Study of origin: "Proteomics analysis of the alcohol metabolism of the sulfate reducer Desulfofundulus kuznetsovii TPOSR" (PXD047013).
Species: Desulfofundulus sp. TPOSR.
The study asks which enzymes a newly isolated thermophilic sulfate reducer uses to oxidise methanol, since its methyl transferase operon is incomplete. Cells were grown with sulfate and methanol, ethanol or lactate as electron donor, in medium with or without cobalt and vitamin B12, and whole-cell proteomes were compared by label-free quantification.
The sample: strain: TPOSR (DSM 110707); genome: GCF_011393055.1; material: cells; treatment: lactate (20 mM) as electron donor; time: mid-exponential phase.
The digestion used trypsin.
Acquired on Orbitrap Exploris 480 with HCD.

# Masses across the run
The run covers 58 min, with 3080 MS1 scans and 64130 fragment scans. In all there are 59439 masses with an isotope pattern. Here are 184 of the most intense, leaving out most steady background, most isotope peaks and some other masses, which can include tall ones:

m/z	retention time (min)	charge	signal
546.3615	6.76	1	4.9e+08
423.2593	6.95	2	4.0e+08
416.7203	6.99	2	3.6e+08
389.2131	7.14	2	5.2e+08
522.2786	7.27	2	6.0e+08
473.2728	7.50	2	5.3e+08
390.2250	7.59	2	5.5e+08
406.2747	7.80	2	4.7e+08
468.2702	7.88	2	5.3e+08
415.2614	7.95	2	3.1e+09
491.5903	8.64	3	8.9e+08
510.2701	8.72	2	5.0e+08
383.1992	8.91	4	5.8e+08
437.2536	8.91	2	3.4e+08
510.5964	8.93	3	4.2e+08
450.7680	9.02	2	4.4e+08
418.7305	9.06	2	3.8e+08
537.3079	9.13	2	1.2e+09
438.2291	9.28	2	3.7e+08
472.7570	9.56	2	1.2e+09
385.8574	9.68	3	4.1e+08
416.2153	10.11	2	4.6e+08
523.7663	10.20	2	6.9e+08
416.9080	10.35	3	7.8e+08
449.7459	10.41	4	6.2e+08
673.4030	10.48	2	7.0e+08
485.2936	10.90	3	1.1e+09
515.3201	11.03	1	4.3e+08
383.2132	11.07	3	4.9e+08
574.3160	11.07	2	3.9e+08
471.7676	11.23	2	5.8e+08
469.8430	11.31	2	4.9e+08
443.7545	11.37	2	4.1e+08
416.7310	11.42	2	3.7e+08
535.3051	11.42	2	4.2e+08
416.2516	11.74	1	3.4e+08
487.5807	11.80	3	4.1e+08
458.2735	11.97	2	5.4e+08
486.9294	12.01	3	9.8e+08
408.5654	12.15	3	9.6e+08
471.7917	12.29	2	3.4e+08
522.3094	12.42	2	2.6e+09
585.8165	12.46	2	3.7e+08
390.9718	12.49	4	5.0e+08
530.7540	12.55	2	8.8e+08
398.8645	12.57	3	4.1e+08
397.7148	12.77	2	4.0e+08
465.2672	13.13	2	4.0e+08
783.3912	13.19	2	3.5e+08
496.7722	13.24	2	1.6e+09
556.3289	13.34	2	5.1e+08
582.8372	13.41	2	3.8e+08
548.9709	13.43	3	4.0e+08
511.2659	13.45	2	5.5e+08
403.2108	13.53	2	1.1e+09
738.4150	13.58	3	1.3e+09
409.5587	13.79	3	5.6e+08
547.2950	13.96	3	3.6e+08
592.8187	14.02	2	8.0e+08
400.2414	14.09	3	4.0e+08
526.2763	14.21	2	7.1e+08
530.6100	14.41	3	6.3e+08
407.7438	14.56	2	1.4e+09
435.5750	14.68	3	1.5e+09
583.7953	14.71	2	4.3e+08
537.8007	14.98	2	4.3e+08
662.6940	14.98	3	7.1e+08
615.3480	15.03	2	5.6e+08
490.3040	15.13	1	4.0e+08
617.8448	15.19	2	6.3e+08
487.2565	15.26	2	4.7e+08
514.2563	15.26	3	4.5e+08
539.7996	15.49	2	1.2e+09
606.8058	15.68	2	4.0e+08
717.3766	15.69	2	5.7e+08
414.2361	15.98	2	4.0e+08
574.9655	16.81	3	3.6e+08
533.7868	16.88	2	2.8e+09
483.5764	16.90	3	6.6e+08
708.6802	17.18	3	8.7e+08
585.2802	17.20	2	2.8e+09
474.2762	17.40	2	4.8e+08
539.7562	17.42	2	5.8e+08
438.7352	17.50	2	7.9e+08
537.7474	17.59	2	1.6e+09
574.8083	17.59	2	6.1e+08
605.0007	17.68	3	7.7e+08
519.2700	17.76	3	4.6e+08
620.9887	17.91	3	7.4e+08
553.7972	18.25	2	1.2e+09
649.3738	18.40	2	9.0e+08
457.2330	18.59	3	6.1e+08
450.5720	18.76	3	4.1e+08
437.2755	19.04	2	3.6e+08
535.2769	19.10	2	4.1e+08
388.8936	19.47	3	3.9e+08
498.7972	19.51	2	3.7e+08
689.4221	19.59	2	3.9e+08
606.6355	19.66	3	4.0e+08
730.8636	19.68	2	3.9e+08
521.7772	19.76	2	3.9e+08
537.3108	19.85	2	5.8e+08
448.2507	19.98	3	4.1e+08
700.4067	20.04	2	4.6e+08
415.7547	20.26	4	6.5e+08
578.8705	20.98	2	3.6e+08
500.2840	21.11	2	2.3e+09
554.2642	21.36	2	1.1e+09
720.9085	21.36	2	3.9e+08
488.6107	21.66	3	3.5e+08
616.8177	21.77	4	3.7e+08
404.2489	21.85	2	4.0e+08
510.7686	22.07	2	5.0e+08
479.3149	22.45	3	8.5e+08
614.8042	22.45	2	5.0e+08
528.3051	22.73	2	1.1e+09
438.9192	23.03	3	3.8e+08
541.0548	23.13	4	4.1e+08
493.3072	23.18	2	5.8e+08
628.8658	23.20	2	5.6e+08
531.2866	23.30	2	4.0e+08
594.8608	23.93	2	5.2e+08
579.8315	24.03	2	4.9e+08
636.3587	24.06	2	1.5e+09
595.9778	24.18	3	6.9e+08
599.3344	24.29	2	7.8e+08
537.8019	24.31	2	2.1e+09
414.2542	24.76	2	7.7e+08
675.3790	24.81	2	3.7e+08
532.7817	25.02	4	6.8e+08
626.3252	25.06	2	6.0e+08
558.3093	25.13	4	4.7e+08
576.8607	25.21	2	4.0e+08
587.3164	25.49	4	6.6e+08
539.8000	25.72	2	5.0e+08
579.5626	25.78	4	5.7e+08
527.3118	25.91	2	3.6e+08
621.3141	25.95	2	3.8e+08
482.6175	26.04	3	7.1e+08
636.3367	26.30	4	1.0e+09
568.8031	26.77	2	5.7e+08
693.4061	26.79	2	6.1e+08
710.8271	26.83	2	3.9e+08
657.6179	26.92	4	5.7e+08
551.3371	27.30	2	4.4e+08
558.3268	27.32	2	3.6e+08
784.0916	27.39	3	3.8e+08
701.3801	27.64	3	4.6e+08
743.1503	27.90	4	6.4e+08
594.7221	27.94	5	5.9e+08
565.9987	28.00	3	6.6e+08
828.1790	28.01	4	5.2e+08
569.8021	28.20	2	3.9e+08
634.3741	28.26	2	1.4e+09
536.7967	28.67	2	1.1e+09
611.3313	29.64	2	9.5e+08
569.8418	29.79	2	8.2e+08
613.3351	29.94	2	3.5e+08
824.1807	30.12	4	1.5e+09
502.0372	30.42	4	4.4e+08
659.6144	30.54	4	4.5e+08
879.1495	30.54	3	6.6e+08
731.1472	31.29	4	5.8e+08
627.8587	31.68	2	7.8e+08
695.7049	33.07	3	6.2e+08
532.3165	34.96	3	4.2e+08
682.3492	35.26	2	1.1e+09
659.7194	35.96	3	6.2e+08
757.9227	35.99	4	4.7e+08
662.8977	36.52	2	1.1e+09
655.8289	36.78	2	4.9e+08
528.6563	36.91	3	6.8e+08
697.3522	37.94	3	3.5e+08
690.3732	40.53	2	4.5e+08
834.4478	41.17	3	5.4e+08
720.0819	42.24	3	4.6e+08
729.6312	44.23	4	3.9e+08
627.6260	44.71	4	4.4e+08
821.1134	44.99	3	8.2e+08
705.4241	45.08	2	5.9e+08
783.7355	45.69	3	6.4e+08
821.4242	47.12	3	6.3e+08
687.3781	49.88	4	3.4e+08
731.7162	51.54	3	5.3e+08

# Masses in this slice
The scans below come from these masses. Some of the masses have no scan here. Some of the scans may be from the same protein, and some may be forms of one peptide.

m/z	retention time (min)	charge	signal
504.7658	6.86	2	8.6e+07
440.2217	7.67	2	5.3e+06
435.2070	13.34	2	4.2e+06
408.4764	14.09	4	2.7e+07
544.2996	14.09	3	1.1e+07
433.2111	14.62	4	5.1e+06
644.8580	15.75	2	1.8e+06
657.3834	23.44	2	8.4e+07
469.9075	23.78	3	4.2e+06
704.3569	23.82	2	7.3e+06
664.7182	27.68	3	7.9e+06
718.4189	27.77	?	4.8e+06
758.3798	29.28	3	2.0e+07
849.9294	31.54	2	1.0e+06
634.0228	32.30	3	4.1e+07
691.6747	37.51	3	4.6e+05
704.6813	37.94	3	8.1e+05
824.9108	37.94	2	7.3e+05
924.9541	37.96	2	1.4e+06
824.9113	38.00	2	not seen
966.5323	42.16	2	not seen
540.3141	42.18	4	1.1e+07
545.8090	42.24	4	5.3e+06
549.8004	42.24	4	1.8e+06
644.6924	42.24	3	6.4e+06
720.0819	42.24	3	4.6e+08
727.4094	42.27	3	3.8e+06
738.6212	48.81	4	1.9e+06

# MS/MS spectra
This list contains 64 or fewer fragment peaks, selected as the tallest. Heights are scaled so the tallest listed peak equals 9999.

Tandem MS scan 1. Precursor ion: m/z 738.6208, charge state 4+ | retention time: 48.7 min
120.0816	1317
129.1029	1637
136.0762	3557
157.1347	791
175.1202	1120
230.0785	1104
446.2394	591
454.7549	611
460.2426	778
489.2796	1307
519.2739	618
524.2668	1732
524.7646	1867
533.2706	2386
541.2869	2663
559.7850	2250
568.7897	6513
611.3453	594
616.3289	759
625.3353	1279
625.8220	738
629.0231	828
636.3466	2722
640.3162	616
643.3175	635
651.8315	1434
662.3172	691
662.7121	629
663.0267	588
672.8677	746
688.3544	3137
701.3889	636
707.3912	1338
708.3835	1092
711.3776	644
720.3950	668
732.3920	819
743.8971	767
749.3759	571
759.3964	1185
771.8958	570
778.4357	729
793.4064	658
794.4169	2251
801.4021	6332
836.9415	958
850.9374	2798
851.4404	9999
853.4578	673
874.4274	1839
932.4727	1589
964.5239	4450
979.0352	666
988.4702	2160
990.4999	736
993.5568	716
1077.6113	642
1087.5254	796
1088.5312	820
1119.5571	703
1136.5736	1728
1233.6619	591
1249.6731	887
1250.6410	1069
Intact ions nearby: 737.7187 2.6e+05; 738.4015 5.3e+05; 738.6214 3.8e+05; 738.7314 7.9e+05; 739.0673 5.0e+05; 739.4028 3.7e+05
Peptide call: NDEKFARQLAELADVYVNDAFGTAHR with an M+1 precursor
Probability: 0.99
Source protein: Phosphoglycerate kinase (pgk, A0A1M6C497, Desulfofundulus thermosubterraneus)
Fragment ions: Imm-F 120.0816, Imm-Y 136.0762, y1 175.1202, b2 230.0785, y5-NH3 524.2668, y5 541.2869, b11-NH3++ 643.3175, b11++ 651.8315, y6 688.3544, b12++ 708.3835, b13++ 743.8971, y20+++ 749.3759, y7 759.3964, b14++ 801.4021, b15++ 850.9374, b15++ isotope 851.4404, y8 874.4274, b16++ 932.4727, y9 988.4702, y10 1087.5254, y10 isotope 1088.5312

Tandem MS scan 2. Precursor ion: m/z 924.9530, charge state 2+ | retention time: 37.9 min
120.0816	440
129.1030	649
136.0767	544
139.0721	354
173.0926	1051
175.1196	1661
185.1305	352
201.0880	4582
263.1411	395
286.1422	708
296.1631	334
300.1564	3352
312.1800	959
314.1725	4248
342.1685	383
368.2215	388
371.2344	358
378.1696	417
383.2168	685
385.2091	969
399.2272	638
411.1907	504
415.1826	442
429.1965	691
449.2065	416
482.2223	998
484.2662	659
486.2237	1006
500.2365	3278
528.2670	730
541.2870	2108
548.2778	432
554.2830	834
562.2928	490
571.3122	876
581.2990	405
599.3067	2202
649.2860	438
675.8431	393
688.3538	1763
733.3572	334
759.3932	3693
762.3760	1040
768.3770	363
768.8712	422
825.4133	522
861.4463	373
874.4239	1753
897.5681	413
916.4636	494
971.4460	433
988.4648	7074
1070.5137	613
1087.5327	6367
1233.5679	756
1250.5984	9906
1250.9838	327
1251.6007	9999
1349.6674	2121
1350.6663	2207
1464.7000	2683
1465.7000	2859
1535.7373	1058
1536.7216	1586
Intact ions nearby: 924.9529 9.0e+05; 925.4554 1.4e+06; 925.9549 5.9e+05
Peptide call: AELADVYVNDAFGTAHR
Probability: 0.99
Source protein: Phosphoglycerate kinase (pgk, A0A1M6C497, Desulfofundulus thermosubterraneus)
Fragment ions: Imm-F 120.0816, Imm-Y 136.0767, a2 173.0926, y1 175.1196, internal-LA 185.1305, b2 201.0880, internal-VY 263.1411, internal-ADV 286.1422, b3-H2O 296.1631, internal-LAD 300.1564, y2 312.1800, b3 314.1725, internal-DVY 378.1696, y3 383.2168, b4 385.2091, internal-LADV 399.2272, y8-NH3++ 429.1965, internal-ADVY 449.2065, b5-H2O 482.2223, y4 484.2662, y9-NH3++ 486.2237, b5 500.2365, y5 541.2870, a6 571.3122, b6-H2O 581.2990, b6 599.3067, y6 688.3538, y7 759.3932, b7 762.3760, y14++ 768.3770, b8 861.4463, y8 874.4239, y9-NH3 971.4460, y9 988.4648, y10-NH3 1070.5137, y10 1087.5327, y11-NH3 1233.5679, y11 1250.5984, y11 isotope 1251.6007, y12 1349.6674, y12 isotope 1350.6663, y13 1464.7000, y13 isotope 1465.7000, y14 1535.7373

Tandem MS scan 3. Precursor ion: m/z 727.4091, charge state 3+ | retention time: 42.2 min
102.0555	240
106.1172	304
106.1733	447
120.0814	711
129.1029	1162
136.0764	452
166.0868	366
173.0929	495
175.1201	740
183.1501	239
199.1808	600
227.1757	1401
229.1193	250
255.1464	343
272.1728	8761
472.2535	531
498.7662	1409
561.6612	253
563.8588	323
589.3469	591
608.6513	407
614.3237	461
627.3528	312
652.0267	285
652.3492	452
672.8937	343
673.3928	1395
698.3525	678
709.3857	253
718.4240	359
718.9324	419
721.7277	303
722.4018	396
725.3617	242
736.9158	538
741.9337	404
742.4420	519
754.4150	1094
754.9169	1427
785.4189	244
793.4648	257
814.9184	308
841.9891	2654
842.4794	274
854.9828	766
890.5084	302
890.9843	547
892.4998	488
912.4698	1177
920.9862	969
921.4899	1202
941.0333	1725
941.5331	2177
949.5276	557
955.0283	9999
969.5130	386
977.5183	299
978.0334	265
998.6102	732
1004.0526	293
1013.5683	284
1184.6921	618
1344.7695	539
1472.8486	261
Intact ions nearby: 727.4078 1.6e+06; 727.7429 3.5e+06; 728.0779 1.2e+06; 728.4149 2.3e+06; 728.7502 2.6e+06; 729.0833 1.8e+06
Peptide call: LLLPVDLVVAEAARPEAEPR and a sodium ion in place of a proton (+21.982 Da), position not fixed by the fragments
Probability: 0.40
Alternative assignments: anything else (prob. 0.60)
Source protein: Phosphoglycerate kinase (pgk, A0A1M6C497, Desulfofundulus thermosubterraneus), if the peptide is right
Fragment ions: Imm-E 102.0555, y1 175.1201, a2 199.1808, b2 227.1757, y2-NH3 255.1464, y2 272.1728, y4 472.2535, y9++ 498.7662, y17+++ 614.3237, b6 673.3928, y6 698.3525, precursor-NH3+++ 721.7277, b14++ 741.9337, b14++ isotope 742.4420, y14++ 754.4150, y14++ isotope 754.9169, b16++ 854.9828, b17++ 890.5084, y17-NH3++ 912.4698, y17++ 920.9862, y17++ isotope 921.4899, b18++ 955.0283, y18++ 977.5183, b11 1184.6921

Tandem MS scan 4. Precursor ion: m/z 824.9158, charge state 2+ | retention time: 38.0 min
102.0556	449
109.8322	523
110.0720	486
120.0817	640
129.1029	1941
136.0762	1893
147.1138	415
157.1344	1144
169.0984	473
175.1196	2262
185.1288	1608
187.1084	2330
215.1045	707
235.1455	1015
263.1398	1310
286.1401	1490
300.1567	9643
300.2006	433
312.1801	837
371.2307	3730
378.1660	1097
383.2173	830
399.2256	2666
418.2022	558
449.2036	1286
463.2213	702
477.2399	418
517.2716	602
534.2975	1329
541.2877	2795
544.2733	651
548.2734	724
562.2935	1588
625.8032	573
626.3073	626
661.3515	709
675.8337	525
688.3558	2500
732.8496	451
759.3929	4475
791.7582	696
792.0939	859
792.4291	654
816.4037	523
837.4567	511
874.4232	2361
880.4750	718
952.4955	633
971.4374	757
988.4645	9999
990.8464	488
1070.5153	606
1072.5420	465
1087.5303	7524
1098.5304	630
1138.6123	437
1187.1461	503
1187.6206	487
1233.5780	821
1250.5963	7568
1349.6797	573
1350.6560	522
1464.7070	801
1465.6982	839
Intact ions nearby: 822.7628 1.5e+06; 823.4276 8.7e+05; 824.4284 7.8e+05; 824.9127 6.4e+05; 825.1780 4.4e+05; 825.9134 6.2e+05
Against scan 2, the neutral mass is about 200.07 Da lighter. The two peak together, so the shorter may have broken off the longer in the ion source. The peaks in common include that scan's y6, y7, y8, y9, y10, y11, y12 and y13. Shifted by that mass: that scan's b4 to 185.1288 (b2 here), b5 to 300.1567 (b3 here), b6 to 399.2256 (b4 here), b7 to 562.2935 (b5 here).
Peptide call: LADVYVNDAFGTAHR
Probability: 0.99
Source protein: Phosphoglycerate kinase (pgk, A0A1M6C497, Desulfofundulus thermosubterraneus)
Fragment ions: Imm-H 110.0720, Imm-F 120.0817, Imm-Y 136.0762, a2 157.1344, y1 175.1196, b2 185.1288, internal-DV-CO 187.1084, internal-DV 215.1045, internal-VY-CO 235.1455, internal-VY 263.1398, internal-ADV 286.1401, b3 300.1567, y2 312.1801, a4 371.2307, internal-DVY 378.1660, y3 383.2173, b4 399.2256, internal-ADVY 449.2036, internal-DVYV 477.2399, a5 534.2975, y5 541.2877, y10++ 544.2733, b5 562.2935, y11++ 625.8032, y11++ isotope 626.3073, b6 661.3515, y6 688.3558, y13++ 732.8496, y7 759.3929, precursor-NH3++ 816.4037, y8 874.4232, y9-NH3 971.4374, y9 988.4645, y10-NH3 1070.5153, y10 1087.5303, y11-NH3 1233.5780, y11 1250.5963, y12 1349.6797, y13 1464.7070, y13 isotope 1465.6982

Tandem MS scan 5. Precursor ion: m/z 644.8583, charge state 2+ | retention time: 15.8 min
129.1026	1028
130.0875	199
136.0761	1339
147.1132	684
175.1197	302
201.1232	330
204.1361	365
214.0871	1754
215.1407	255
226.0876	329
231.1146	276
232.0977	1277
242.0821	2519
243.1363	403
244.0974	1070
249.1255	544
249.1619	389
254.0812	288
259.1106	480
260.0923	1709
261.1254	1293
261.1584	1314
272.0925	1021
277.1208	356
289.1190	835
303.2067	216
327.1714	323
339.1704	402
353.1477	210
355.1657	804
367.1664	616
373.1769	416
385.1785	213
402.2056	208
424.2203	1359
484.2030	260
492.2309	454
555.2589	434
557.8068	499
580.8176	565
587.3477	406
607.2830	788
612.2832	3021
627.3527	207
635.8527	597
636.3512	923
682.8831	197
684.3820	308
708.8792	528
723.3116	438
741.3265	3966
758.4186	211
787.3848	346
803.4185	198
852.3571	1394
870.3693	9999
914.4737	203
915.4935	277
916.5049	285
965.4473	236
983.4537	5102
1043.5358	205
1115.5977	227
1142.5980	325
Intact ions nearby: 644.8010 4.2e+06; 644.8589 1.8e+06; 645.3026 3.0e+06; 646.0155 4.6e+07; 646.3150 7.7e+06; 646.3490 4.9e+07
Peptide call: DLMARAEKAGVK
Probability: 0.90
Source protein: Phosphoglycerate kinase (pgk, A0A1M6C497, Desulfofundulus thermosubterraneus)
Fragment ions: y1-H2O 129.1026, y1-NH3 130.0875, y1 147.1132, a2 201.1232, y3 303.2067, y11++ 587.3477, precursor-H2O++ 635.8527, precursor-NH3++ 636.3512, b7 787.3848, b8 915.4935, b8 isotope 916.5049, b10 1043.5358, b11 1142.5980

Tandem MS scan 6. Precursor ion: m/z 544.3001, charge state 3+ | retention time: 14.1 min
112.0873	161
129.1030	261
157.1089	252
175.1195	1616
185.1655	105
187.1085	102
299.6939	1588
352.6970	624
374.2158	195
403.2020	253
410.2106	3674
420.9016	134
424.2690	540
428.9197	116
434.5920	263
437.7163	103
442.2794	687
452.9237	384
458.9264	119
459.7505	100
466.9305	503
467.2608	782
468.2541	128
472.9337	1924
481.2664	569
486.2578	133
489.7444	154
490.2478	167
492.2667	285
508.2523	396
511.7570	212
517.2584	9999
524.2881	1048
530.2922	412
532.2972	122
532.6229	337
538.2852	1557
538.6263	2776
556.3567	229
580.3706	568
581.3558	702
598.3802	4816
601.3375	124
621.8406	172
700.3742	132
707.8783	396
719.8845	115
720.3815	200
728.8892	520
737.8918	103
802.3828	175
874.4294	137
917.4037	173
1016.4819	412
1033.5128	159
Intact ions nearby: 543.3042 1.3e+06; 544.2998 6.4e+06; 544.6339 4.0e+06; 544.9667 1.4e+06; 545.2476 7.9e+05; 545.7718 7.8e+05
Peptide call: VDDRYRLDPVARR
Probability: 0.90
Source protein: Phosphoglycerate kinase (pgk, A0A1M6C497, Desulfofundulus thermosubterraneus)
Fragment ions: Imm-R-NH3 112.0873, y1-H2O 157.1089, y1 175.1195, a2 187.1085, y5++ 299.6939, b6++ 403.2020, internal-PVAR 424.2690, y10+++ 434.5920, y11+++ 472.9337, b8-H2O++ 508.2523, b8++ 517.2584, precursor-NH3+++ 538.6263, y5-NH3 581.3558, y5 598.3802, b12-H2O++ 719.8845, b12-NH3++ 720.3815, b12++ 728.8892, b8-NH3 1016.4819, b8 1033.5128

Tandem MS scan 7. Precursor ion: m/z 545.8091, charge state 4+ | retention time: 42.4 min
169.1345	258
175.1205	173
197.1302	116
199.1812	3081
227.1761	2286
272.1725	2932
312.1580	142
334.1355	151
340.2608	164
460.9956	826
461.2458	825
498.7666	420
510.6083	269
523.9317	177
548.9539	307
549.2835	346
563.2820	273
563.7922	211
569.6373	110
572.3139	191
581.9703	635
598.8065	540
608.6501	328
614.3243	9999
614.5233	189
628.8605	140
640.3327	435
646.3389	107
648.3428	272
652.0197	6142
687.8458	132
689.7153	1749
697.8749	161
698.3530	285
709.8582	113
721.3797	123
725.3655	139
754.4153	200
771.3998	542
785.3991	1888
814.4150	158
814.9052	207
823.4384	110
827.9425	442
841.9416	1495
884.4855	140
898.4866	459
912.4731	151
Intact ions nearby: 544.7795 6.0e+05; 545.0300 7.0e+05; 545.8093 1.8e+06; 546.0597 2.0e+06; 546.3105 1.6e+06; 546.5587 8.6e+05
Peptide call: LLLPVDLVVAEAARPEAEPR with a sodium ion in place of a proton (+21.982 Da) (unlocalised)
Probability: 0.90
Source protein: Phosphoglycerate kinase (pgk, A0A1M6C497, Desulfofundulus thermosubterraneus)
Fragment ions: internal-PV-CO 169.1345, y1 175.1205, internal-PV 197.1302, a2 199.1812, b2 227.1761, y2 272.1725, b3 340.2608, y17++++ 460.9956, y17++++ isotope 461.2458, y9++ 498.7666, y15+++ 548.9539, y15+++ isotope 549.2835, y16+++ 581.9703, y11++ 598.8065, y17+++ 614.3243, y12++ 648.3428, y18+++ 652.0197, y19+++ 689.7153, y13++ 697.8749, y6 698.3530, y14++ 754.4153, y15-NH3++ 814.4150, y17-NH3++ 912.4731

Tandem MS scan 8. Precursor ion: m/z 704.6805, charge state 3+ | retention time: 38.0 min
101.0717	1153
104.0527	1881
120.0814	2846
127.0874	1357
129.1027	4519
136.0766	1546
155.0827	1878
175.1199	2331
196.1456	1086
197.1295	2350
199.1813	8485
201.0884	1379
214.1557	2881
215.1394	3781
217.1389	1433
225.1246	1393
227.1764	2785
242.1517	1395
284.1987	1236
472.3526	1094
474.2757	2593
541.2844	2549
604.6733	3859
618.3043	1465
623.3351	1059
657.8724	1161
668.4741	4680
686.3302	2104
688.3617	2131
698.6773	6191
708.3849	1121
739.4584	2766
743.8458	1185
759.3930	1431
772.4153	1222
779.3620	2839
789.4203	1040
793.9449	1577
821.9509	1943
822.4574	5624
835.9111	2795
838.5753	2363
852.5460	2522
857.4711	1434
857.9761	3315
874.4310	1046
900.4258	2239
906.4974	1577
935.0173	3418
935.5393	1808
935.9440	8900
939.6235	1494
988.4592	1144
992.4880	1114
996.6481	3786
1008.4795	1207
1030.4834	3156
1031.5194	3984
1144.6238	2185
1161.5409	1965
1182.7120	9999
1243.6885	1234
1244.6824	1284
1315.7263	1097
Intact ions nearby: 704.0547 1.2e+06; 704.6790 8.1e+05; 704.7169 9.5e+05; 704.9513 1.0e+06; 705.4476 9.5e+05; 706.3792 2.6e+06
Compared with scan 2, this peptide measures about 263.13 Da heavier. The two peak together, so the shorter may have broken off the longer in the ion source. The peaks in common include scan 2's y1, y5, y6, y7, y8 and y9.
Peptide call: QLAELADVYVNDAFGTAHR plus a sodium ion in place of a proton (+21.982 Da), site not determined
Probability: 0.90
Source protein: Phosphoglycerate kinase (pgk, A0A1M6C497, Desulfofundulus thermosubterraneus)
Fragment ions: a1 101.0717, Imm-F 120.0814, Imm-Y 136.0766, y1 175.1199, a2 214.1557, b2-NH3 225.1246, b2 242.1517, y5 541.2844, y6 688.3617, precursor-H2O+++ 698.6773, y13++ 743.8458, y7 759.3930, y14++ 779.3620, y15++ 835.9111, y8 874.4310, y16++ 900.4258, y17++ 935.9440, y9 988.4592, y18++ 992.4880, b9-NH3 1008.4795

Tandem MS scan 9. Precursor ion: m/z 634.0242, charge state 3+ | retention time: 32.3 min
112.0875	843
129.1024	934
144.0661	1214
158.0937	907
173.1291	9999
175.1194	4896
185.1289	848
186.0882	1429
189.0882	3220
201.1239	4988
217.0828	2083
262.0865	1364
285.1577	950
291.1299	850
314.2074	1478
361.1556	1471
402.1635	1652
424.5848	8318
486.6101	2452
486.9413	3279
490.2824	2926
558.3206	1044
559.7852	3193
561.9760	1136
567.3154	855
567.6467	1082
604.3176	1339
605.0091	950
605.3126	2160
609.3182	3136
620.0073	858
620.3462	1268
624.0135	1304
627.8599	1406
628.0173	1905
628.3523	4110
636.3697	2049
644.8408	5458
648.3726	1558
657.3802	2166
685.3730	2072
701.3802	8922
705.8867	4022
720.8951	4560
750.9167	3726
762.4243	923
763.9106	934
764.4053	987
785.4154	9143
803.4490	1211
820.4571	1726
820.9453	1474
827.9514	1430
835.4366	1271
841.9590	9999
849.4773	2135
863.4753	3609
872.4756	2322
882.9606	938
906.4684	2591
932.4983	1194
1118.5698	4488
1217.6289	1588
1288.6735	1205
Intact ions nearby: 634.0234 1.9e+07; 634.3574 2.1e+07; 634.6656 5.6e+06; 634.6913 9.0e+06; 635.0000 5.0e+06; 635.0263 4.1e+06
Peptide call: SLLEADRVALARDLMAR
Probability: 0.99
Source protein: Phosphoglycerate kinase (pgk, A0A1M6C497, Desulfofundulus thermosubterraneus)
Fragment ions: Imm-R-NH3 112.0875, y1-NH3 158.0937, a2 173.1291, y1 175.1194, internal-AL 185.1289, b2 201.1239, b3 314.2074, y4 490.2824, y10++ 558.3206, y15+++ 567.3154, y15+++ isotope 567.6467, y16+++ 605.0091, y5 605.3126, y11-NH3++ 627.8599, precursor-H2O+++ 628.0173, precursor-NH3+++ 628.3523, y11++ 636.3697, b12++ 648.3726, y12-NH3++ 685.3730, b13++ 705.8867, y13-NH3++ 720.8951, b14++ 762.4243, b7 785.4154, b15++ 827.9514, y15-NH3++ 841.9590, b16++ 863.4753
Another precursor seems to contribute: DTGQVLAVGEEAKQMIGR/3 at m/z 634.67, with b2 217.0828, b4 402.1635, y8 932.4983, y10 1118.5698, y11 1217.6289, y12 1288.6735

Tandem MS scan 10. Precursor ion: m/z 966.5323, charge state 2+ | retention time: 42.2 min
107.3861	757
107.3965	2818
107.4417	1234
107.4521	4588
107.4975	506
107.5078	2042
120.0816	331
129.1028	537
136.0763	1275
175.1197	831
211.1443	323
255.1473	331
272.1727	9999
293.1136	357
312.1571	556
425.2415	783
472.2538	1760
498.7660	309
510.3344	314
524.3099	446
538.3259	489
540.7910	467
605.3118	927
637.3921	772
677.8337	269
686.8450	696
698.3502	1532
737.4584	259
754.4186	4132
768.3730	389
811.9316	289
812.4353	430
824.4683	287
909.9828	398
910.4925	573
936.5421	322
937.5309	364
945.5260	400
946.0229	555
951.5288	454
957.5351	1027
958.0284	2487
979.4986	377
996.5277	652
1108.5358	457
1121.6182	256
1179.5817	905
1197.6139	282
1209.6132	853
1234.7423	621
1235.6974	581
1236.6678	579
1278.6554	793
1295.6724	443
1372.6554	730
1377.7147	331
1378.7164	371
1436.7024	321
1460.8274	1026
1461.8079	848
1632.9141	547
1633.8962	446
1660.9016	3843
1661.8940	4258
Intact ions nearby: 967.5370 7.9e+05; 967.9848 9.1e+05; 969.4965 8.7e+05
Relative to scan 7, this peptide measures about 248.16 Da lighter. Shared peaks include scan 7's y1, y2, y6, y9++ and y14++.
Peptide call: LPVDLVVAEAARPEAEPR
Probability: 0.99
Source protein: Phosphoglycerate kinase (pgk, A0A1M6C497, Desulfofundulus thermosubterraneus)
Fragment ions: y1 175.1197, b2 211.1443, y2-NH3 255.1473, y2 272.1727, internal-PVD 312.1571, b4 425.2415, y4 472.2538, y9++ 498.7660, a5 510.3344, internal-PVDLV 524.3099, b5 538.3259, b6 637.3921, y6 698.3502, y14++ 754.4186, y15++ 811.9316, y15++ isotope 812.4353, b9 936.5421, precursor-H2O++ 957.5351, precursor-NH3++ 958.0284, y9-NH3 979.4986, y9 996.5277, y10-NH3 1108.5358, y11-NH3 1179.5817, y12-NH3 1278.6554, y12 1295.6724, y13-NH3 1377.7147, y13-NH3 isotope 1378.7164, b14 1460.8274, b16 1660.9016, b16 isotope 1661.8940

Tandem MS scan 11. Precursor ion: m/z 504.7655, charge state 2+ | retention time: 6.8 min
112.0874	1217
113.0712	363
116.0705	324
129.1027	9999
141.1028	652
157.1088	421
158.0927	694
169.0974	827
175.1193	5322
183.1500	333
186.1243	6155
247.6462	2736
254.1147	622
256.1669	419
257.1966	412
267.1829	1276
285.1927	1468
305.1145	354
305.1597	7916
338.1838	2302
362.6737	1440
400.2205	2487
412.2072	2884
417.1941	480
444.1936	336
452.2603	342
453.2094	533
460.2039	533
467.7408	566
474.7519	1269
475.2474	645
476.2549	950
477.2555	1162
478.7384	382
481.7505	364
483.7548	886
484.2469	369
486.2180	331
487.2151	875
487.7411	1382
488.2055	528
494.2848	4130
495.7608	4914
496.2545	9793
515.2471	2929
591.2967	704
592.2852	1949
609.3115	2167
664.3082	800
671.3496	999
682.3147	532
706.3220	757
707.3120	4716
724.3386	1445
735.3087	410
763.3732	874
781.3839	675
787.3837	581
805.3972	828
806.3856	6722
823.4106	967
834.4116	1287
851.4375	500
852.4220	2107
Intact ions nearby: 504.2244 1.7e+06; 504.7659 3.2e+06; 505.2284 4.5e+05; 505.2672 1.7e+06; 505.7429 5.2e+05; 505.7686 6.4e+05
Peptide call: GKVDDRYR
Probability: 0.99
Source protein: Phosphoglycerate kinase (pgk, A0A1M6C497, Desulfofundulus thermosubterraneus)
Fragment ions: Imm-R-NH3 112.0874, y1-H2O 157.1088, y1-NH3 158.0927, b2-NH3 169.0974, y1 175.1193, b2 186.1243, a3 257.1966, b3-H2O 267.1829, b3 285.1927, y4++ 305.1597, y2 338.1838, y5++ 362.6737, b4 400.2205, y6++ 412.2072, y7-NH3++ 467.7408, y7++ 476.2549, y3-NH3 477.2555, y3 494.2848, precursor-H2O++ 495.7608, precursor-NH3++ 496.2545, b5 515.2471, y4-H2O 591.2967, y4-NH3 592.2852, y4 609.3115, b6 671.3496, y5-H2O 706.3220, y5-NH3 707.3120, y5 724.3386, y6-H2O 805.3972, y6-NH3 806.3856, y6 823.4106, b7 834.4116

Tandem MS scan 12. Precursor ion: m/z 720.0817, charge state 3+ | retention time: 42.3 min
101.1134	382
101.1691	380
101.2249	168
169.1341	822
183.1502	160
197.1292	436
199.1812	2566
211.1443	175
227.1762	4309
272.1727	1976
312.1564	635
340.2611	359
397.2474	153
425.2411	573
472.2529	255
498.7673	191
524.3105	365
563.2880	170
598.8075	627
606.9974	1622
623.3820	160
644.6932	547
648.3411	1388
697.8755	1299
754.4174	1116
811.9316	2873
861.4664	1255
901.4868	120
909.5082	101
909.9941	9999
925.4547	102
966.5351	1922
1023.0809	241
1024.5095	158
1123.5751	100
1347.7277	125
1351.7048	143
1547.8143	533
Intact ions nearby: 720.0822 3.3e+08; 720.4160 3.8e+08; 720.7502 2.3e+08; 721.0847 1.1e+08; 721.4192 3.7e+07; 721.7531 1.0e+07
Relative to scan 7, this peptide measures about 21.98 Da lighter. Shared peaks include scan 7's b2, b3, y2, y9++, y11++, y12++, y13++ and y14++. Moved by the same mass, divided by the ion's charge: that scan's y17+++ to 606.9974, y18+++ to 644.6932.
Peptide call: LLLPVDLVVAEAARPEAEPR
Probability: 0.99
Source protein: Phosphoglycerate kinase (pgk, A0A1M6C497, Desulfofundulus thermosubterraneus)
Fragment ions: internal-PV-CO 169.1341, internal-LP-CO 183.1502, internal-PV 197.1292, a2 199.1812, internal-LP 211.1443, b2 227.1762, y2 272.1727, internal-PVD 312.1564, b3 340.2611, internal-LPVD 425.2411, y4 472.2529, y9++ 498.7673, internal-PVDLV 524.3105, y10++ 563.2880, y11++ 598.8075, y17+++ 606.9974, internal-PVDLVV 623.3820, y18+++ 644.6932, y12++ 648.3411, y13++ 697.8755, y14++ 754.4174, y15++ 811.9316, y16++ 861.4664, y17-NH3++ 901.4868, y17++ 909.9941, y18++ 966.5351, y19++ 1023.0809

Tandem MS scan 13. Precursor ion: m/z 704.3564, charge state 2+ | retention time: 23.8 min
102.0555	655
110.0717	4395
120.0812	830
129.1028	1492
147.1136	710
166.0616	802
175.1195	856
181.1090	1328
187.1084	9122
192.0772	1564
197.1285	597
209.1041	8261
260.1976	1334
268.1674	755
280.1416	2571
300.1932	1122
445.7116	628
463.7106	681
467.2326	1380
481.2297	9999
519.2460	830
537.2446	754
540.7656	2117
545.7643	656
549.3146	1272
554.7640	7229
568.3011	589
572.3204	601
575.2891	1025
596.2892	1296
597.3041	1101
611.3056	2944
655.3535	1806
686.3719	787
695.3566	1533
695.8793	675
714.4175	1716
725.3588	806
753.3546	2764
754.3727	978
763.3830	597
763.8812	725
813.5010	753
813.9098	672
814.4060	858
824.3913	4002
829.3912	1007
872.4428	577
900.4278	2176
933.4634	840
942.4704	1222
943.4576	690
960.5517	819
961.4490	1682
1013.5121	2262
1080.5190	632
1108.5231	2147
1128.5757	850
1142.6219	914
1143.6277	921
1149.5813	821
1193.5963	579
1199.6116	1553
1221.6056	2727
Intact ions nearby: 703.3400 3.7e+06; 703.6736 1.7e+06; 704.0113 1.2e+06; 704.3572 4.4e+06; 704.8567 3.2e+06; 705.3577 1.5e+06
Peptide call: AHASTEGVAHFLPA
Probability: 0.99
Source protein: Phosphoglycerate kinase (pgk, A0A1M6C497, Desulfofundulus thermosubterraneus)
Fragment ions: Imm-E 102.0555, Imm-H 110.0717, Imm-F 120.0812, a2 181.1090, y2 187.1084, b2 209.1041, b3 280.1416, y3 300.1932, b10++ 481.2297, b11-H2O++ 545.7643, b11++ 554.7640, b12++ 611.3056, y6 655.3535, precursor-H2O++ 695.3566, a8 725.3588, b8 753.3546, b9 824.3913, a10 933.4634, b10 961.4490, a11 1080.5190, b11 1108.5231, y11 1128.5757, y12 1199.6116, b12 1221.6056

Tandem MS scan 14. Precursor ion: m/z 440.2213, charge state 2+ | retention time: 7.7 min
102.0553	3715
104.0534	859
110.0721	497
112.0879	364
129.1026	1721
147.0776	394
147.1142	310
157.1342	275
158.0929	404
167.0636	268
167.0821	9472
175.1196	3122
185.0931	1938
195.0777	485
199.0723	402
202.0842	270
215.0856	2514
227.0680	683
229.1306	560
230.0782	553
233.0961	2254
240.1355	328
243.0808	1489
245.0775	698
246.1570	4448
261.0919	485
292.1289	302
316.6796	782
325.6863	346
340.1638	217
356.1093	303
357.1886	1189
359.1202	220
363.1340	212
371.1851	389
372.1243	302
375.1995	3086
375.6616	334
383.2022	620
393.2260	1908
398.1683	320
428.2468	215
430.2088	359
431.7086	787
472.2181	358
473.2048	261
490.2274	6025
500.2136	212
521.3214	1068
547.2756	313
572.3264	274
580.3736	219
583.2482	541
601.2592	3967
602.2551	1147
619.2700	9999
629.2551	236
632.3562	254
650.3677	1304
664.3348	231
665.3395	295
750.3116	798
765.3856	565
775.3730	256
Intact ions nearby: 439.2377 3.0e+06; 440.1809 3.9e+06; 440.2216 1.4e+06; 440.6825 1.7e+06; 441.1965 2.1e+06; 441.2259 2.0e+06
Peptide call: NDEKFAR
Probability: 0.99
Source protein: Phosphoglycerate kinase (pgk, A0A1M6C497, Desulfofundulus thermosubterraneus)
Fragment ions: Imm-E 102.0553, Imm-R-NH3 112.0879, y1-NH3 158.0929, y1 175.1196, a2 202.0842, y2-NH3 229.1306, b2 230.0782, y2 246.1570, y5-H2O++ 316.6796, y5++ 325.6863, b3 359.1202, y6++ 383.2022, y3 393.2260, precursor-NH3++ 431.7086, y4 521.3214, y5-H2O 632.3562, y5 650.3677, y6 765.3856

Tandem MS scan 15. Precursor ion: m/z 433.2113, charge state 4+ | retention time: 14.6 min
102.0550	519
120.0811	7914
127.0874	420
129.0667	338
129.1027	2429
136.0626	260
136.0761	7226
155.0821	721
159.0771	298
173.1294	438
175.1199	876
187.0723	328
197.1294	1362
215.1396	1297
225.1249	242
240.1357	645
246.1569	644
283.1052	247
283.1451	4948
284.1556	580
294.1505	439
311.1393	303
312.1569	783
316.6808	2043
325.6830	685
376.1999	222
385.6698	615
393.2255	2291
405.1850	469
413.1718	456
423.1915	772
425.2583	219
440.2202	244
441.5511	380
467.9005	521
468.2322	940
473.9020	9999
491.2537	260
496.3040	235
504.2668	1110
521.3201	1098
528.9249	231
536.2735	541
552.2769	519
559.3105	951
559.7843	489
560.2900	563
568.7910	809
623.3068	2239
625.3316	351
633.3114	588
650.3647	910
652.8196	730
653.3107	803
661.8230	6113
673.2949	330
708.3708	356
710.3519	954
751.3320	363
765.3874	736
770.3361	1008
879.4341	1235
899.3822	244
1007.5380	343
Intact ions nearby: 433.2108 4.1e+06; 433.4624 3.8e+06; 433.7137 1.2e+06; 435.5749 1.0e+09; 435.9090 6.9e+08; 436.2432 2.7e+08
Relative to scan 14, this peptide measures about 850.39 Da heavier. Recurring here: that scan's y1, y2, y3, y4, y5, y5++ and y6.
Peptide call: FYPGEEKNDEKFAR
Probability: 0.99
Source protein: Phosphoglycerate kinase (pgk, A0A1M6C497, Desulfofundulus thermosubterraneus)
Fragment ions: Imm-E 102.0550, Imm-F 120.0811, internal-PG-CO 127.0874, Imm-Y 136.0761, internal-PG 155.0821, internal-GE-CO 159.0771, y1 175.1199, internal-GE 187.0723, y2 246.1569, a2 283.1451, b2 311.1393, y5-H2O++ 316.6808, y5++ 325.6830, y3-NH3 376.1999, y3 393.2255, y7++ 440.2202, y11+++ 441.5511, y12+++ 473.9020, y8++ 504.2668, y4 521.3201, y9-H2O++ 559.7843, y9-H2O++ isotope 560.2900, y9++ 568.7910, y10++ 633.3114, y5 650.3647, y11-H2O++ 652.8196, y11-NH3++ 653.3107, y11++ 661.8230, y12++ 710.3519, y6 765.3874, y7 879.4341, y8 1007.5380

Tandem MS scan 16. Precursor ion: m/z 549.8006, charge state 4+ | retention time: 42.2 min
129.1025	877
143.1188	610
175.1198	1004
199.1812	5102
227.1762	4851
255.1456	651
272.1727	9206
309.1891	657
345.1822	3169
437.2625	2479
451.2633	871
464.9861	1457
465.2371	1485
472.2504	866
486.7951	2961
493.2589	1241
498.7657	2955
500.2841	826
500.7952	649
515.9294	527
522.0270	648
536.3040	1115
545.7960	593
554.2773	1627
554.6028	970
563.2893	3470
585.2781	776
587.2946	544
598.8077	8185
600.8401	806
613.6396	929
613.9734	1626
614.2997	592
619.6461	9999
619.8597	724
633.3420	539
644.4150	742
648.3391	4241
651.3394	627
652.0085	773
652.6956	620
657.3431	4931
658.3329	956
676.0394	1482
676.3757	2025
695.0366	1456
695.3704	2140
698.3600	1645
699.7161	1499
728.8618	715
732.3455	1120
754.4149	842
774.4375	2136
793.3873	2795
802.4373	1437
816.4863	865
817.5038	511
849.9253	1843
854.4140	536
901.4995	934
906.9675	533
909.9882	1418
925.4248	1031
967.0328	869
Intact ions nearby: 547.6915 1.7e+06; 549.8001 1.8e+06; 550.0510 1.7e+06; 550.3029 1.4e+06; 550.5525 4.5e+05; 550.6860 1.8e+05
Against scan 12, the neutral mass is about 37.95 Da heavier. The peaks in common include that scan's b2, y2, y4, y9++, y10++, y11++, y12++ and y14++. Moved by the same mass, divided by the ion's charge: scan 12's y17+++ to 619.6461, y18+++ to 657.3431.
Peptide call: LLLPVDLVVAEAARPEAEPR, carrying a calcium ion in place of two protons (+37.947 Da) at an undetermined site
Probability: 0.90
Source protein: Phosphoglycerate kinase (pgk, A0A1M6C497, Desulfofundulus thermosubterraneus)
Fragment ions: y1 175.1198, a2 199.1812, b2 227.1762, y2-NH3 255.1456, y2 272.1727, y17++++ 464.9861, y17++++ isotope 465.2371, y4 472.2504, y18++++ 493.2589, y9++ 498.7657, y15+++ 554.2773, y10++ 563.2893, y16+++ 587.2946, y11++ 598.8077, y17+++ 619.6461, y12++ 648.3391, y18+++ 657.3431, y19+++ 695.0366, y19+++ isotope 695.3704, y6 698.3600, y14++ 754.4149, b7 802.4373, b8 901.4995

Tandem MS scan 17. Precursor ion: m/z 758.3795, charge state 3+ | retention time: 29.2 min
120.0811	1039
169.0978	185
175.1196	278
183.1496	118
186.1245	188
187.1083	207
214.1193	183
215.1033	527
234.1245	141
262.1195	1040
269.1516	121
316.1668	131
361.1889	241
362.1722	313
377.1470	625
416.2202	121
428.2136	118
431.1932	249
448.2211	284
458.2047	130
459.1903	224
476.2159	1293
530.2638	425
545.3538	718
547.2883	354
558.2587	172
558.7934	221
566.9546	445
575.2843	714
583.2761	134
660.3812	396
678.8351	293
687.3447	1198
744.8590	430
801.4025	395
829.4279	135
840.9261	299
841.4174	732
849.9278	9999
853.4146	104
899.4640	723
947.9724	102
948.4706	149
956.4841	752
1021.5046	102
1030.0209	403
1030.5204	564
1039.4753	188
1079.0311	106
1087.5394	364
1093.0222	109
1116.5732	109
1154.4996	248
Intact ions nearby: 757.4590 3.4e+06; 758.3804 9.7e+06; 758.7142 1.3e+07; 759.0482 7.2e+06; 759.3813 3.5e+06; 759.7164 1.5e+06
Peptide call: VDFNVPLDQEGNVADDTRIR
Probability: 0.99
Source protein: Phosphoglycerate kinase (pgk, A0A1M6C497, Desulfofundulus thermosubterraneus)
Fragment ions: Imm-F 120.0811, y1 175.1196, internal-NV-CO 186.1245, a2 187.1083, internal-NV 214.1193, b2 215.1033, internal-FN-CO 234.1245, internal-FN 262.1195, internal-FNV 361.1889, b3 362.1722, internal-DFN 377.1470, a4 448.2211, b4-H2O 458.2047, b4-NH3 459.1903, b4 476.2159, y4 545.3538, a5 547.2883, b5-NH3 558.2587, y10++ 558.7934, b5 575.2843, internal-PLDQE 583.2761, y5 660.3812, y12-NH3++ 678.8351, y12++ 687.3447, y13++ 744.8590, y14++ 801.4025, y15-H2O++ 840.9261, y15-NH3++ 841.4174, y15++ 849.9278, y16++ 899.4640, y17-NH3++ 947.9724, y17-NH3++ isotope 948.4706, y17++ 956.4841, y18-NH3++ 1021.5046, y18++ 1030.0209, y18++ isotope 1030.5204, y19++ 1087.5394, y10 1116.5732

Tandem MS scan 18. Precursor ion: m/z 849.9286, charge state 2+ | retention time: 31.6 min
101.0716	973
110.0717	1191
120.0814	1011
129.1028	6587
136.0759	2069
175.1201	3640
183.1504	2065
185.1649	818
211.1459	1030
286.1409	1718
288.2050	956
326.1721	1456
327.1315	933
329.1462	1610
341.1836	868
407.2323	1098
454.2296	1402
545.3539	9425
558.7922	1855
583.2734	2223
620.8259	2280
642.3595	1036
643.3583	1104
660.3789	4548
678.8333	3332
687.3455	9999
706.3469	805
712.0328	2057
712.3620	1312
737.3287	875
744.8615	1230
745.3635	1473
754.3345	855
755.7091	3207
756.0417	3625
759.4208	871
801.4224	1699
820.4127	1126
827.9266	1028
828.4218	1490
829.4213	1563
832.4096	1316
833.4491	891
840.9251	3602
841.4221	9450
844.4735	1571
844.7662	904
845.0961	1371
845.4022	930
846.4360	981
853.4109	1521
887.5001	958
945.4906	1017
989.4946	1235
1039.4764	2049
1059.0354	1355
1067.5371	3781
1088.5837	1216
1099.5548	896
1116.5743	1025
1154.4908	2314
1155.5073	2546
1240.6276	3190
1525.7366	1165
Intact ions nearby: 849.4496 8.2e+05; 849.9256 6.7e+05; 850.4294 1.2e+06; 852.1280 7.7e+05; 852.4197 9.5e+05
Against scan 17, this peptide measures about 574.27 Da lighter. The peaks in common include scan 17's y1, y4, y5, y10, y10++, y12++ and y13++.
Peptide call: PLDQEGNVADDTRIR
Probability: 0.99
Source protein: Phosphoglycerate kinase (pgk, A0A1M6C497, Desulfofundulus thermosubterraneus)
Fragment ions: Imm-Q 101.0716, y1 175.1201, a2 183.1504, b2 211.1459, internal-VAD 286.1409, y2 288.2050, b3 326.1721, b4 454.2296, y4 545.3539, y10++ 558.7922, b5 583.2734, y5-H2O 642.3595, y5-NH3 643.3583, y5 660.3789, y12-NH3++ 678.8333, y12++ 687.3455, y13++ 744.8615, y13++ isotope 745.3635, b7 754.3345, y7-H2O 828.4218, y7-NH3 829.4213, precursor-H2O++ 840.9251, precursor-NH3++ 841.4221, y7 846.4360, b8 853.4109, b10 1039.4764, y10-NH3 1099.5548, y10 1116.5743, b11 1154.4908

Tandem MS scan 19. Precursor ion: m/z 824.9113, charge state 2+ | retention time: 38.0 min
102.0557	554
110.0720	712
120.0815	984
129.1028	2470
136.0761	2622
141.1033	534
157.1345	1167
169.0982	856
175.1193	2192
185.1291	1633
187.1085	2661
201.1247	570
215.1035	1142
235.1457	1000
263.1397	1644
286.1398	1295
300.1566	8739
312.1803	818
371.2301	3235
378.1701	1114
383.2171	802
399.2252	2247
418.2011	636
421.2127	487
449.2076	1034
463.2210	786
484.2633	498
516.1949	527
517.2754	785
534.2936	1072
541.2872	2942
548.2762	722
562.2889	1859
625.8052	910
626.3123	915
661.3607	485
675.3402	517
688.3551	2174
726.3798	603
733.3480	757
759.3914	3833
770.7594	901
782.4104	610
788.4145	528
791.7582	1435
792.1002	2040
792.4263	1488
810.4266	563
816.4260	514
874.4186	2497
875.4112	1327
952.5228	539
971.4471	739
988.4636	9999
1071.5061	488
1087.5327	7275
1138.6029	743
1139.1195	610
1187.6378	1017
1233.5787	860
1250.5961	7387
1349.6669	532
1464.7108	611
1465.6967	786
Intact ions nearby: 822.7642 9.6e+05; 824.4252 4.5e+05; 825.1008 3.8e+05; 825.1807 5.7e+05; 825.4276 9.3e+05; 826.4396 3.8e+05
Same precursor as scan 4 and at about the same time. Shared peaks include scan 4's y6, y7, y8, y9, y10, y11, y11++ and y12.
Peptide call: LADVYVNDAFGTAHR
Probability: 0.99
Source protein: Phosphoglycerate kinase (pgk, A0A1M6C497, Desulfofundulus thermosubterraneus)
Fragment ions: Imm-H 110.0720, Imm-F 120.0815, Imm-Y 136.0761, a2 157.1345, y1 175.1193, b2 185.1291, internal-DV-CO 187.1085, internal-DV 215.1035, internal-VY-CO 235.1457, internal-VY 263.1397, internal-ADV 286.1398, b3 300.1566, y2 312.1803, a4 371.2301, internal-DVY 378.1701, y3 383.2171, b4 399.2252, internal-ADVY 449.2076, y4 484.2633, a5 534.2936, y5 541.2872, b5 562.2889, y11++ 625.8052, y11++ isotope 626.3123, b6 661.3607, y12++ 675.3402, y6 688.3551, y7 759.3914, y8 874.4186, y9 988.4636, y10 1087.5327, y11-NH3 1233.5787, y11 1250.5961, y12 1349.6669

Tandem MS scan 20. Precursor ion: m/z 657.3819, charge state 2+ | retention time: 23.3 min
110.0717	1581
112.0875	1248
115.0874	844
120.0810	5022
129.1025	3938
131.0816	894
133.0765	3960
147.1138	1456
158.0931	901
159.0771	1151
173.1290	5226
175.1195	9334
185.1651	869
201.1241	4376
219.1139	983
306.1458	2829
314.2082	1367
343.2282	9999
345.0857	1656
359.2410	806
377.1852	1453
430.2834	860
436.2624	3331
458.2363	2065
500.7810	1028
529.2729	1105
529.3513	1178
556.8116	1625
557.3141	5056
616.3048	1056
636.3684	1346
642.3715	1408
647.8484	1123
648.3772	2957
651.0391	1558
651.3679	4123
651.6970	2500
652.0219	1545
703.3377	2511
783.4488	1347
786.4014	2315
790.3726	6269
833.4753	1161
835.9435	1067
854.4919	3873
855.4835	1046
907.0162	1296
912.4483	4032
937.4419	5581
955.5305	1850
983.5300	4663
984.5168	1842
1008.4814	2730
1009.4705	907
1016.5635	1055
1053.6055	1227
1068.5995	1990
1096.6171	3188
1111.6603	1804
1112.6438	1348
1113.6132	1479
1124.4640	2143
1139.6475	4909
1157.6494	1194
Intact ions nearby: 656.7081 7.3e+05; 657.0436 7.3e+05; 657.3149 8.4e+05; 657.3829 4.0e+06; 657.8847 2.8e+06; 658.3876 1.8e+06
Compared with scan 9, the neutral mass is about 586.30 Da lighter. Recurring here: scan 9's b2, b3 and y1. Shifted by that mass, divided by the ion's charge: scan 9's y11++ to 343.2282 (y6++ here).
Peptide call: SLLEADRVALAR
Probability: 0.99
Source protein: Phosphoglycerate kinase (pgk, A0A1M6C497, Desulfofundulus thermosubterraneus)
Fragment ions: Imm-R-NH3 112.0875, y1-NH3 158.0931, a2 173.1290, y1 175.1195, b2 201.1241, b3 314.2082, y6++ 343.2282, y3 359.2410, y4 430.2834, y8++ 436.2624, y9++ 500.7810, y5 529.3513, precursor-H2O++ 648.3772, y7-NH3 783.4488, y8-NH3 854.4919, b9 955.5305, y9-NH3 983.5300, b10 1068.5995, y10-NH3 1096.6171, b11 1139.6475

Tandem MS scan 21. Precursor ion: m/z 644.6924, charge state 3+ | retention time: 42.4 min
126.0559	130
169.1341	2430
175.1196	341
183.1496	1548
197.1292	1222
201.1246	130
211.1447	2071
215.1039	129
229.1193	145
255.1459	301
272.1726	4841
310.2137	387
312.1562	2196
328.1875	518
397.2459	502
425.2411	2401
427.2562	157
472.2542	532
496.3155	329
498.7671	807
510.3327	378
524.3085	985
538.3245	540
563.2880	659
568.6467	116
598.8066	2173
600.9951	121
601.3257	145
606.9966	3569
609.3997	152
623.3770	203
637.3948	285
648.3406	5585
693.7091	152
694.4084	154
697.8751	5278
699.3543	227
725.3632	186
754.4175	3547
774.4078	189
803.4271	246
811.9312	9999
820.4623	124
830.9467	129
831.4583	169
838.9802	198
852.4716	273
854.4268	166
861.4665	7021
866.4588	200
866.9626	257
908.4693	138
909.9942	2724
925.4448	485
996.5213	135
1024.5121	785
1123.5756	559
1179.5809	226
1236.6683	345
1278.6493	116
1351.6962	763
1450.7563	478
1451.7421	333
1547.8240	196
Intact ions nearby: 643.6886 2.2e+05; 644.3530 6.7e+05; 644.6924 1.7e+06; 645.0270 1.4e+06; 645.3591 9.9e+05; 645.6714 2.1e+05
The same neutral mass as scan 10, at another charge and at about the same time. The peaks in common include that scan's b6, y1, y2, y4, y9, y9++, y14++ and y15++.
Peptide call: LPVDLVVAEAARPEAEPR
Probability: 0.99
Source protein: Phosphoglycerate kinase (pgk, A0A1M6C497, Desulfofundulus thermosubterraneus)
Fragment ions: internal-PV-CO 169.1341, y1 175.1196, a2 183.1496, internal-PV 197.1292, internal-DL-CO 201.1246, b2 211.1447, internal-VD 215.1039, internal-DL 229.1193, y2-NH3 255.1459, y2 272.1726, b3 310.2137, internal-PVD 312.1562, internal-VDL 328.1875, a4 397.2459, b4 425.2411, internal-VDLV 427.2562, y4 472.2542, y9++ 498.7671, a5 510.3327, internal-PVDLV 524.3085, b5 538.3245, y10++ 563.2880, y11++ 598.8066, y17+++ 606.9966, a6 609.3997, internal-PVDLVV 623.3770, b6 637.3948, y12++ 648.3406, y13++ 697.8751, y14++ 754.4175, y15++ 811.9312, b16++ 830.9467, y16++ 861.4665, y8-NH3 908.4693, y17++ 909.9942, y9 996.5213, y11-NH3 1179.5809, y12-NH3 1278.6493

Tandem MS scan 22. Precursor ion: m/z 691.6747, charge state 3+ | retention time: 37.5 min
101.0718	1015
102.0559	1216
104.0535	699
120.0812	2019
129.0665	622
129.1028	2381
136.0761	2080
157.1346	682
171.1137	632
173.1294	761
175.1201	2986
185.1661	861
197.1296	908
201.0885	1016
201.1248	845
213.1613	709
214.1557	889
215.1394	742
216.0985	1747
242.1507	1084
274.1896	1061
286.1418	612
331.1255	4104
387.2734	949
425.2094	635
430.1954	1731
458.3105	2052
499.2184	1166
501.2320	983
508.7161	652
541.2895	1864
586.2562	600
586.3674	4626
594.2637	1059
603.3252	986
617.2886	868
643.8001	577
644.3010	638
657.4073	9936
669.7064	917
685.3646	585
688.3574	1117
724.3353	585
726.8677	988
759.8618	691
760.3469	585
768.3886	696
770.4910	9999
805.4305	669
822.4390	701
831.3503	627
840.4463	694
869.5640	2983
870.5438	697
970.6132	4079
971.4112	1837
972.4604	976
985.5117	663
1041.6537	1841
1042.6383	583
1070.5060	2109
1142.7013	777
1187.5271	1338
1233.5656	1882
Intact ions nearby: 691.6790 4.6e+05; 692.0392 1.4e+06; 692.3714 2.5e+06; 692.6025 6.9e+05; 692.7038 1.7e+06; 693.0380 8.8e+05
Peptide call: QLAELADVYVN[Ammonia-loss]DAFGTAHR
Probability: 0.35
Alternative assignments: anything else (prob. 0.65)
Source protein: Phosphoglycerate kinase (pgk, A0A1M6C497, Desulfofundulus thermosubterraneus), if the peptide is right
Fragment ions: a1 101.0718, Imm-E 102.0559, Imm-F 120.0812, Imm-Y 136.0761, y1 175.1201, a2 214.1557, b2 242.1507, internal-ADV 286.1418, b4-NH3 425.2094, y5 541.2895, y11++ 617.2886, y6 688.3574, y13++ 724.3353, y14++ 759.8618, b8-H2O 822.4390, b8 840.4463, b9-H2O 985.5117, y10 1070.5060, y11 1233.5656

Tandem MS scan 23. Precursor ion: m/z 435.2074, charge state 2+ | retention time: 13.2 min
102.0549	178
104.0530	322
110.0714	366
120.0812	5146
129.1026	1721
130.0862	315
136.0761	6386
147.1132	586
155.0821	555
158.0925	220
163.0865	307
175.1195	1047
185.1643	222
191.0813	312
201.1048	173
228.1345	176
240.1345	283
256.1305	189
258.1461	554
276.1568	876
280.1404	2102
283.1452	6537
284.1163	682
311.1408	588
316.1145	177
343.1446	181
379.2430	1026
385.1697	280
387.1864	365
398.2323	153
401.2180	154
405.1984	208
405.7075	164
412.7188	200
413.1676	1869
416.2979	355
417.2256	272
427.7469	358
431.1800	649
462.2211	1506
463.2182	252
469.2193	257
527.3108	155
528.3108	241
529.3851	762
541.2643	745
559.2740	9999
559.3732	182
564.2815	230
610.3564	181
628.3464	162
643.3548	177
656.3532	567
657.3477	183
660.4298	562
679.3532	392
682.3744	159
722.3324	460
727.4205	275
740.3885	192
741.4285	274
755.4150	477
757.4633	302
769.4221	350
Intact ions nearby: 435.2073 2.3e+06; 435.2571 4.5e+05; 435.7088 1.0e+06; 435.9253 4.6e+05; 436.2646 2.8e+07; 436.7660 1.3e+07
Peptide call: FYPGEEK
Probability: 0.99
Source protein: Phosphoglycerate kinase (pgk, A0A1M6C497, Desulfofundulus thermosubterraneus)
Fragment ions: Imm-E 102.0549, Imm-F 120.0812, y1-H2O 129.1026, y1-NH3 130.0862, Imm-Y 136.0761, y1 147.1132, internal-PG 155.0821, y2-H2O 258.1461, y2 276.1568, y5++ 280.1404, a2 283.1452, b2 311.1408, internal-GEE 316.1145, y3-H2O 387.1864, y3 405.1984, internal-PGEE 413.1676, y4 462.2211, y5-H2O 541.2643, y5 559.2740, y6 722.3324

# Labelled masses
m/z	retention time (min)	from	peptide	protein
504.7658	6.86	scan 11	GKVDDRYR	pgk
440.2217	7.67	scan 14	NDEKFAR	pgk
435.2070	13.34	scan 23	FYPGEEK	pgk
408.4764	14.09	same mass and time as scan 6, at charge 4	VDDRYRLDPVARR	pgk
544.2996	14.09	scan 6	VDDRYRLDPVARR	pgk
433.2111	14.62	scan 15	FYPGEEKNDEKFAR	pgk
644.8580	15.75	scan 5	DLMARAEKAGVK	pgk
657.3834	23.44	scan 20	SLLEADRVALAR	pgk
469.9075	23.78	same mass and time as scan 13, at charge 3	AHASTEGVAHFLPA	pgk
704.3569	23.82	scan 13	AHASTEGVAHFLPA	pgk
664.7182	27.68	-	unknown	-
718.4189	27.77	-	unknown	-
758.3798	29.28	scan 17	VDFNVPLDQEGNVADDTRIR	pgk
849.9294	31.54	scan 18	PLDQEGNVADDTRIR	pgk
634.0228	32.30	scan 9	SLLEADRVALARDLMAR	pgk
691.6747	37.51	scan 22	QLAELADVYVN[Ammonia-loss]DAFGTAHR (only a guess)	pgk, if the peptide is right
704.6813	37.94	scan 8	QLAELADVYVNDAFGTAHR + a sodium ion in place of a proton (+21.982 Da) (site open)	pgk
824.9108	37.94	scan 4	LADVYVNDAFGTAHR	pgk
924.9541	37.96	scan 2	AELADVYVNDAFGTAHR	pgk
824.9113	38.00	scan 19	LADVYVNDAFGTAHR	pgk
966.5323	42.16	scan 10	LPVDLVVAEAARPEAEPR	pgk
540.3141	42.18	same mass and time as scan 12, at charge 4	LLLPVDLVVAEAARPEAEPR	pgk
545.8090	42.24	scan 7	LLLPVDLVVAEAARPEAEPR, carrying a sodium ion in place of a proton (+21.982 Da) at an undetermined site	pgk
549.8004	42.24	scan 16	LLLPVDLVVAEAARPEAEPR plus a calcium ion in place of two protons (+37.947 Da), site not determined	pgk
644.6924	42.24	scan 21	LPVDLVVAEAARPEAEPR	pgk
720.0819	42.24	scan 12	LLLPVDLVVAEAARPEAEPR	pgk
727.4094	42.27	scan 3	LLLPVDLVVAEAARPEAEPR, carrying a sodium ion in place of a proton (+21.982 Da) at an undetermined site (only a guess)	pgk, if the peptide is right
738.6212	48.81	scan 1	NDEKFARQLAELADVYVNDAFGTAHR with an M+1 precursor	pgk

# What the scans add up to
- Scans 1, 2, 4, 5, 6, 7, 8, 9, 10, 11, 12, 13, 14, 15, 16, 17, 18, 19, 20, 21 and 23: 17 peptides of Phosphoglycerate kinase (pgk, A0A1M6C497, Desulfofundulus thermosubterraneus). These scans cover residues 19-38, 65-79, 119-165 and 236-279 of its 395 residues. Scans 3 and 22 may belong here too.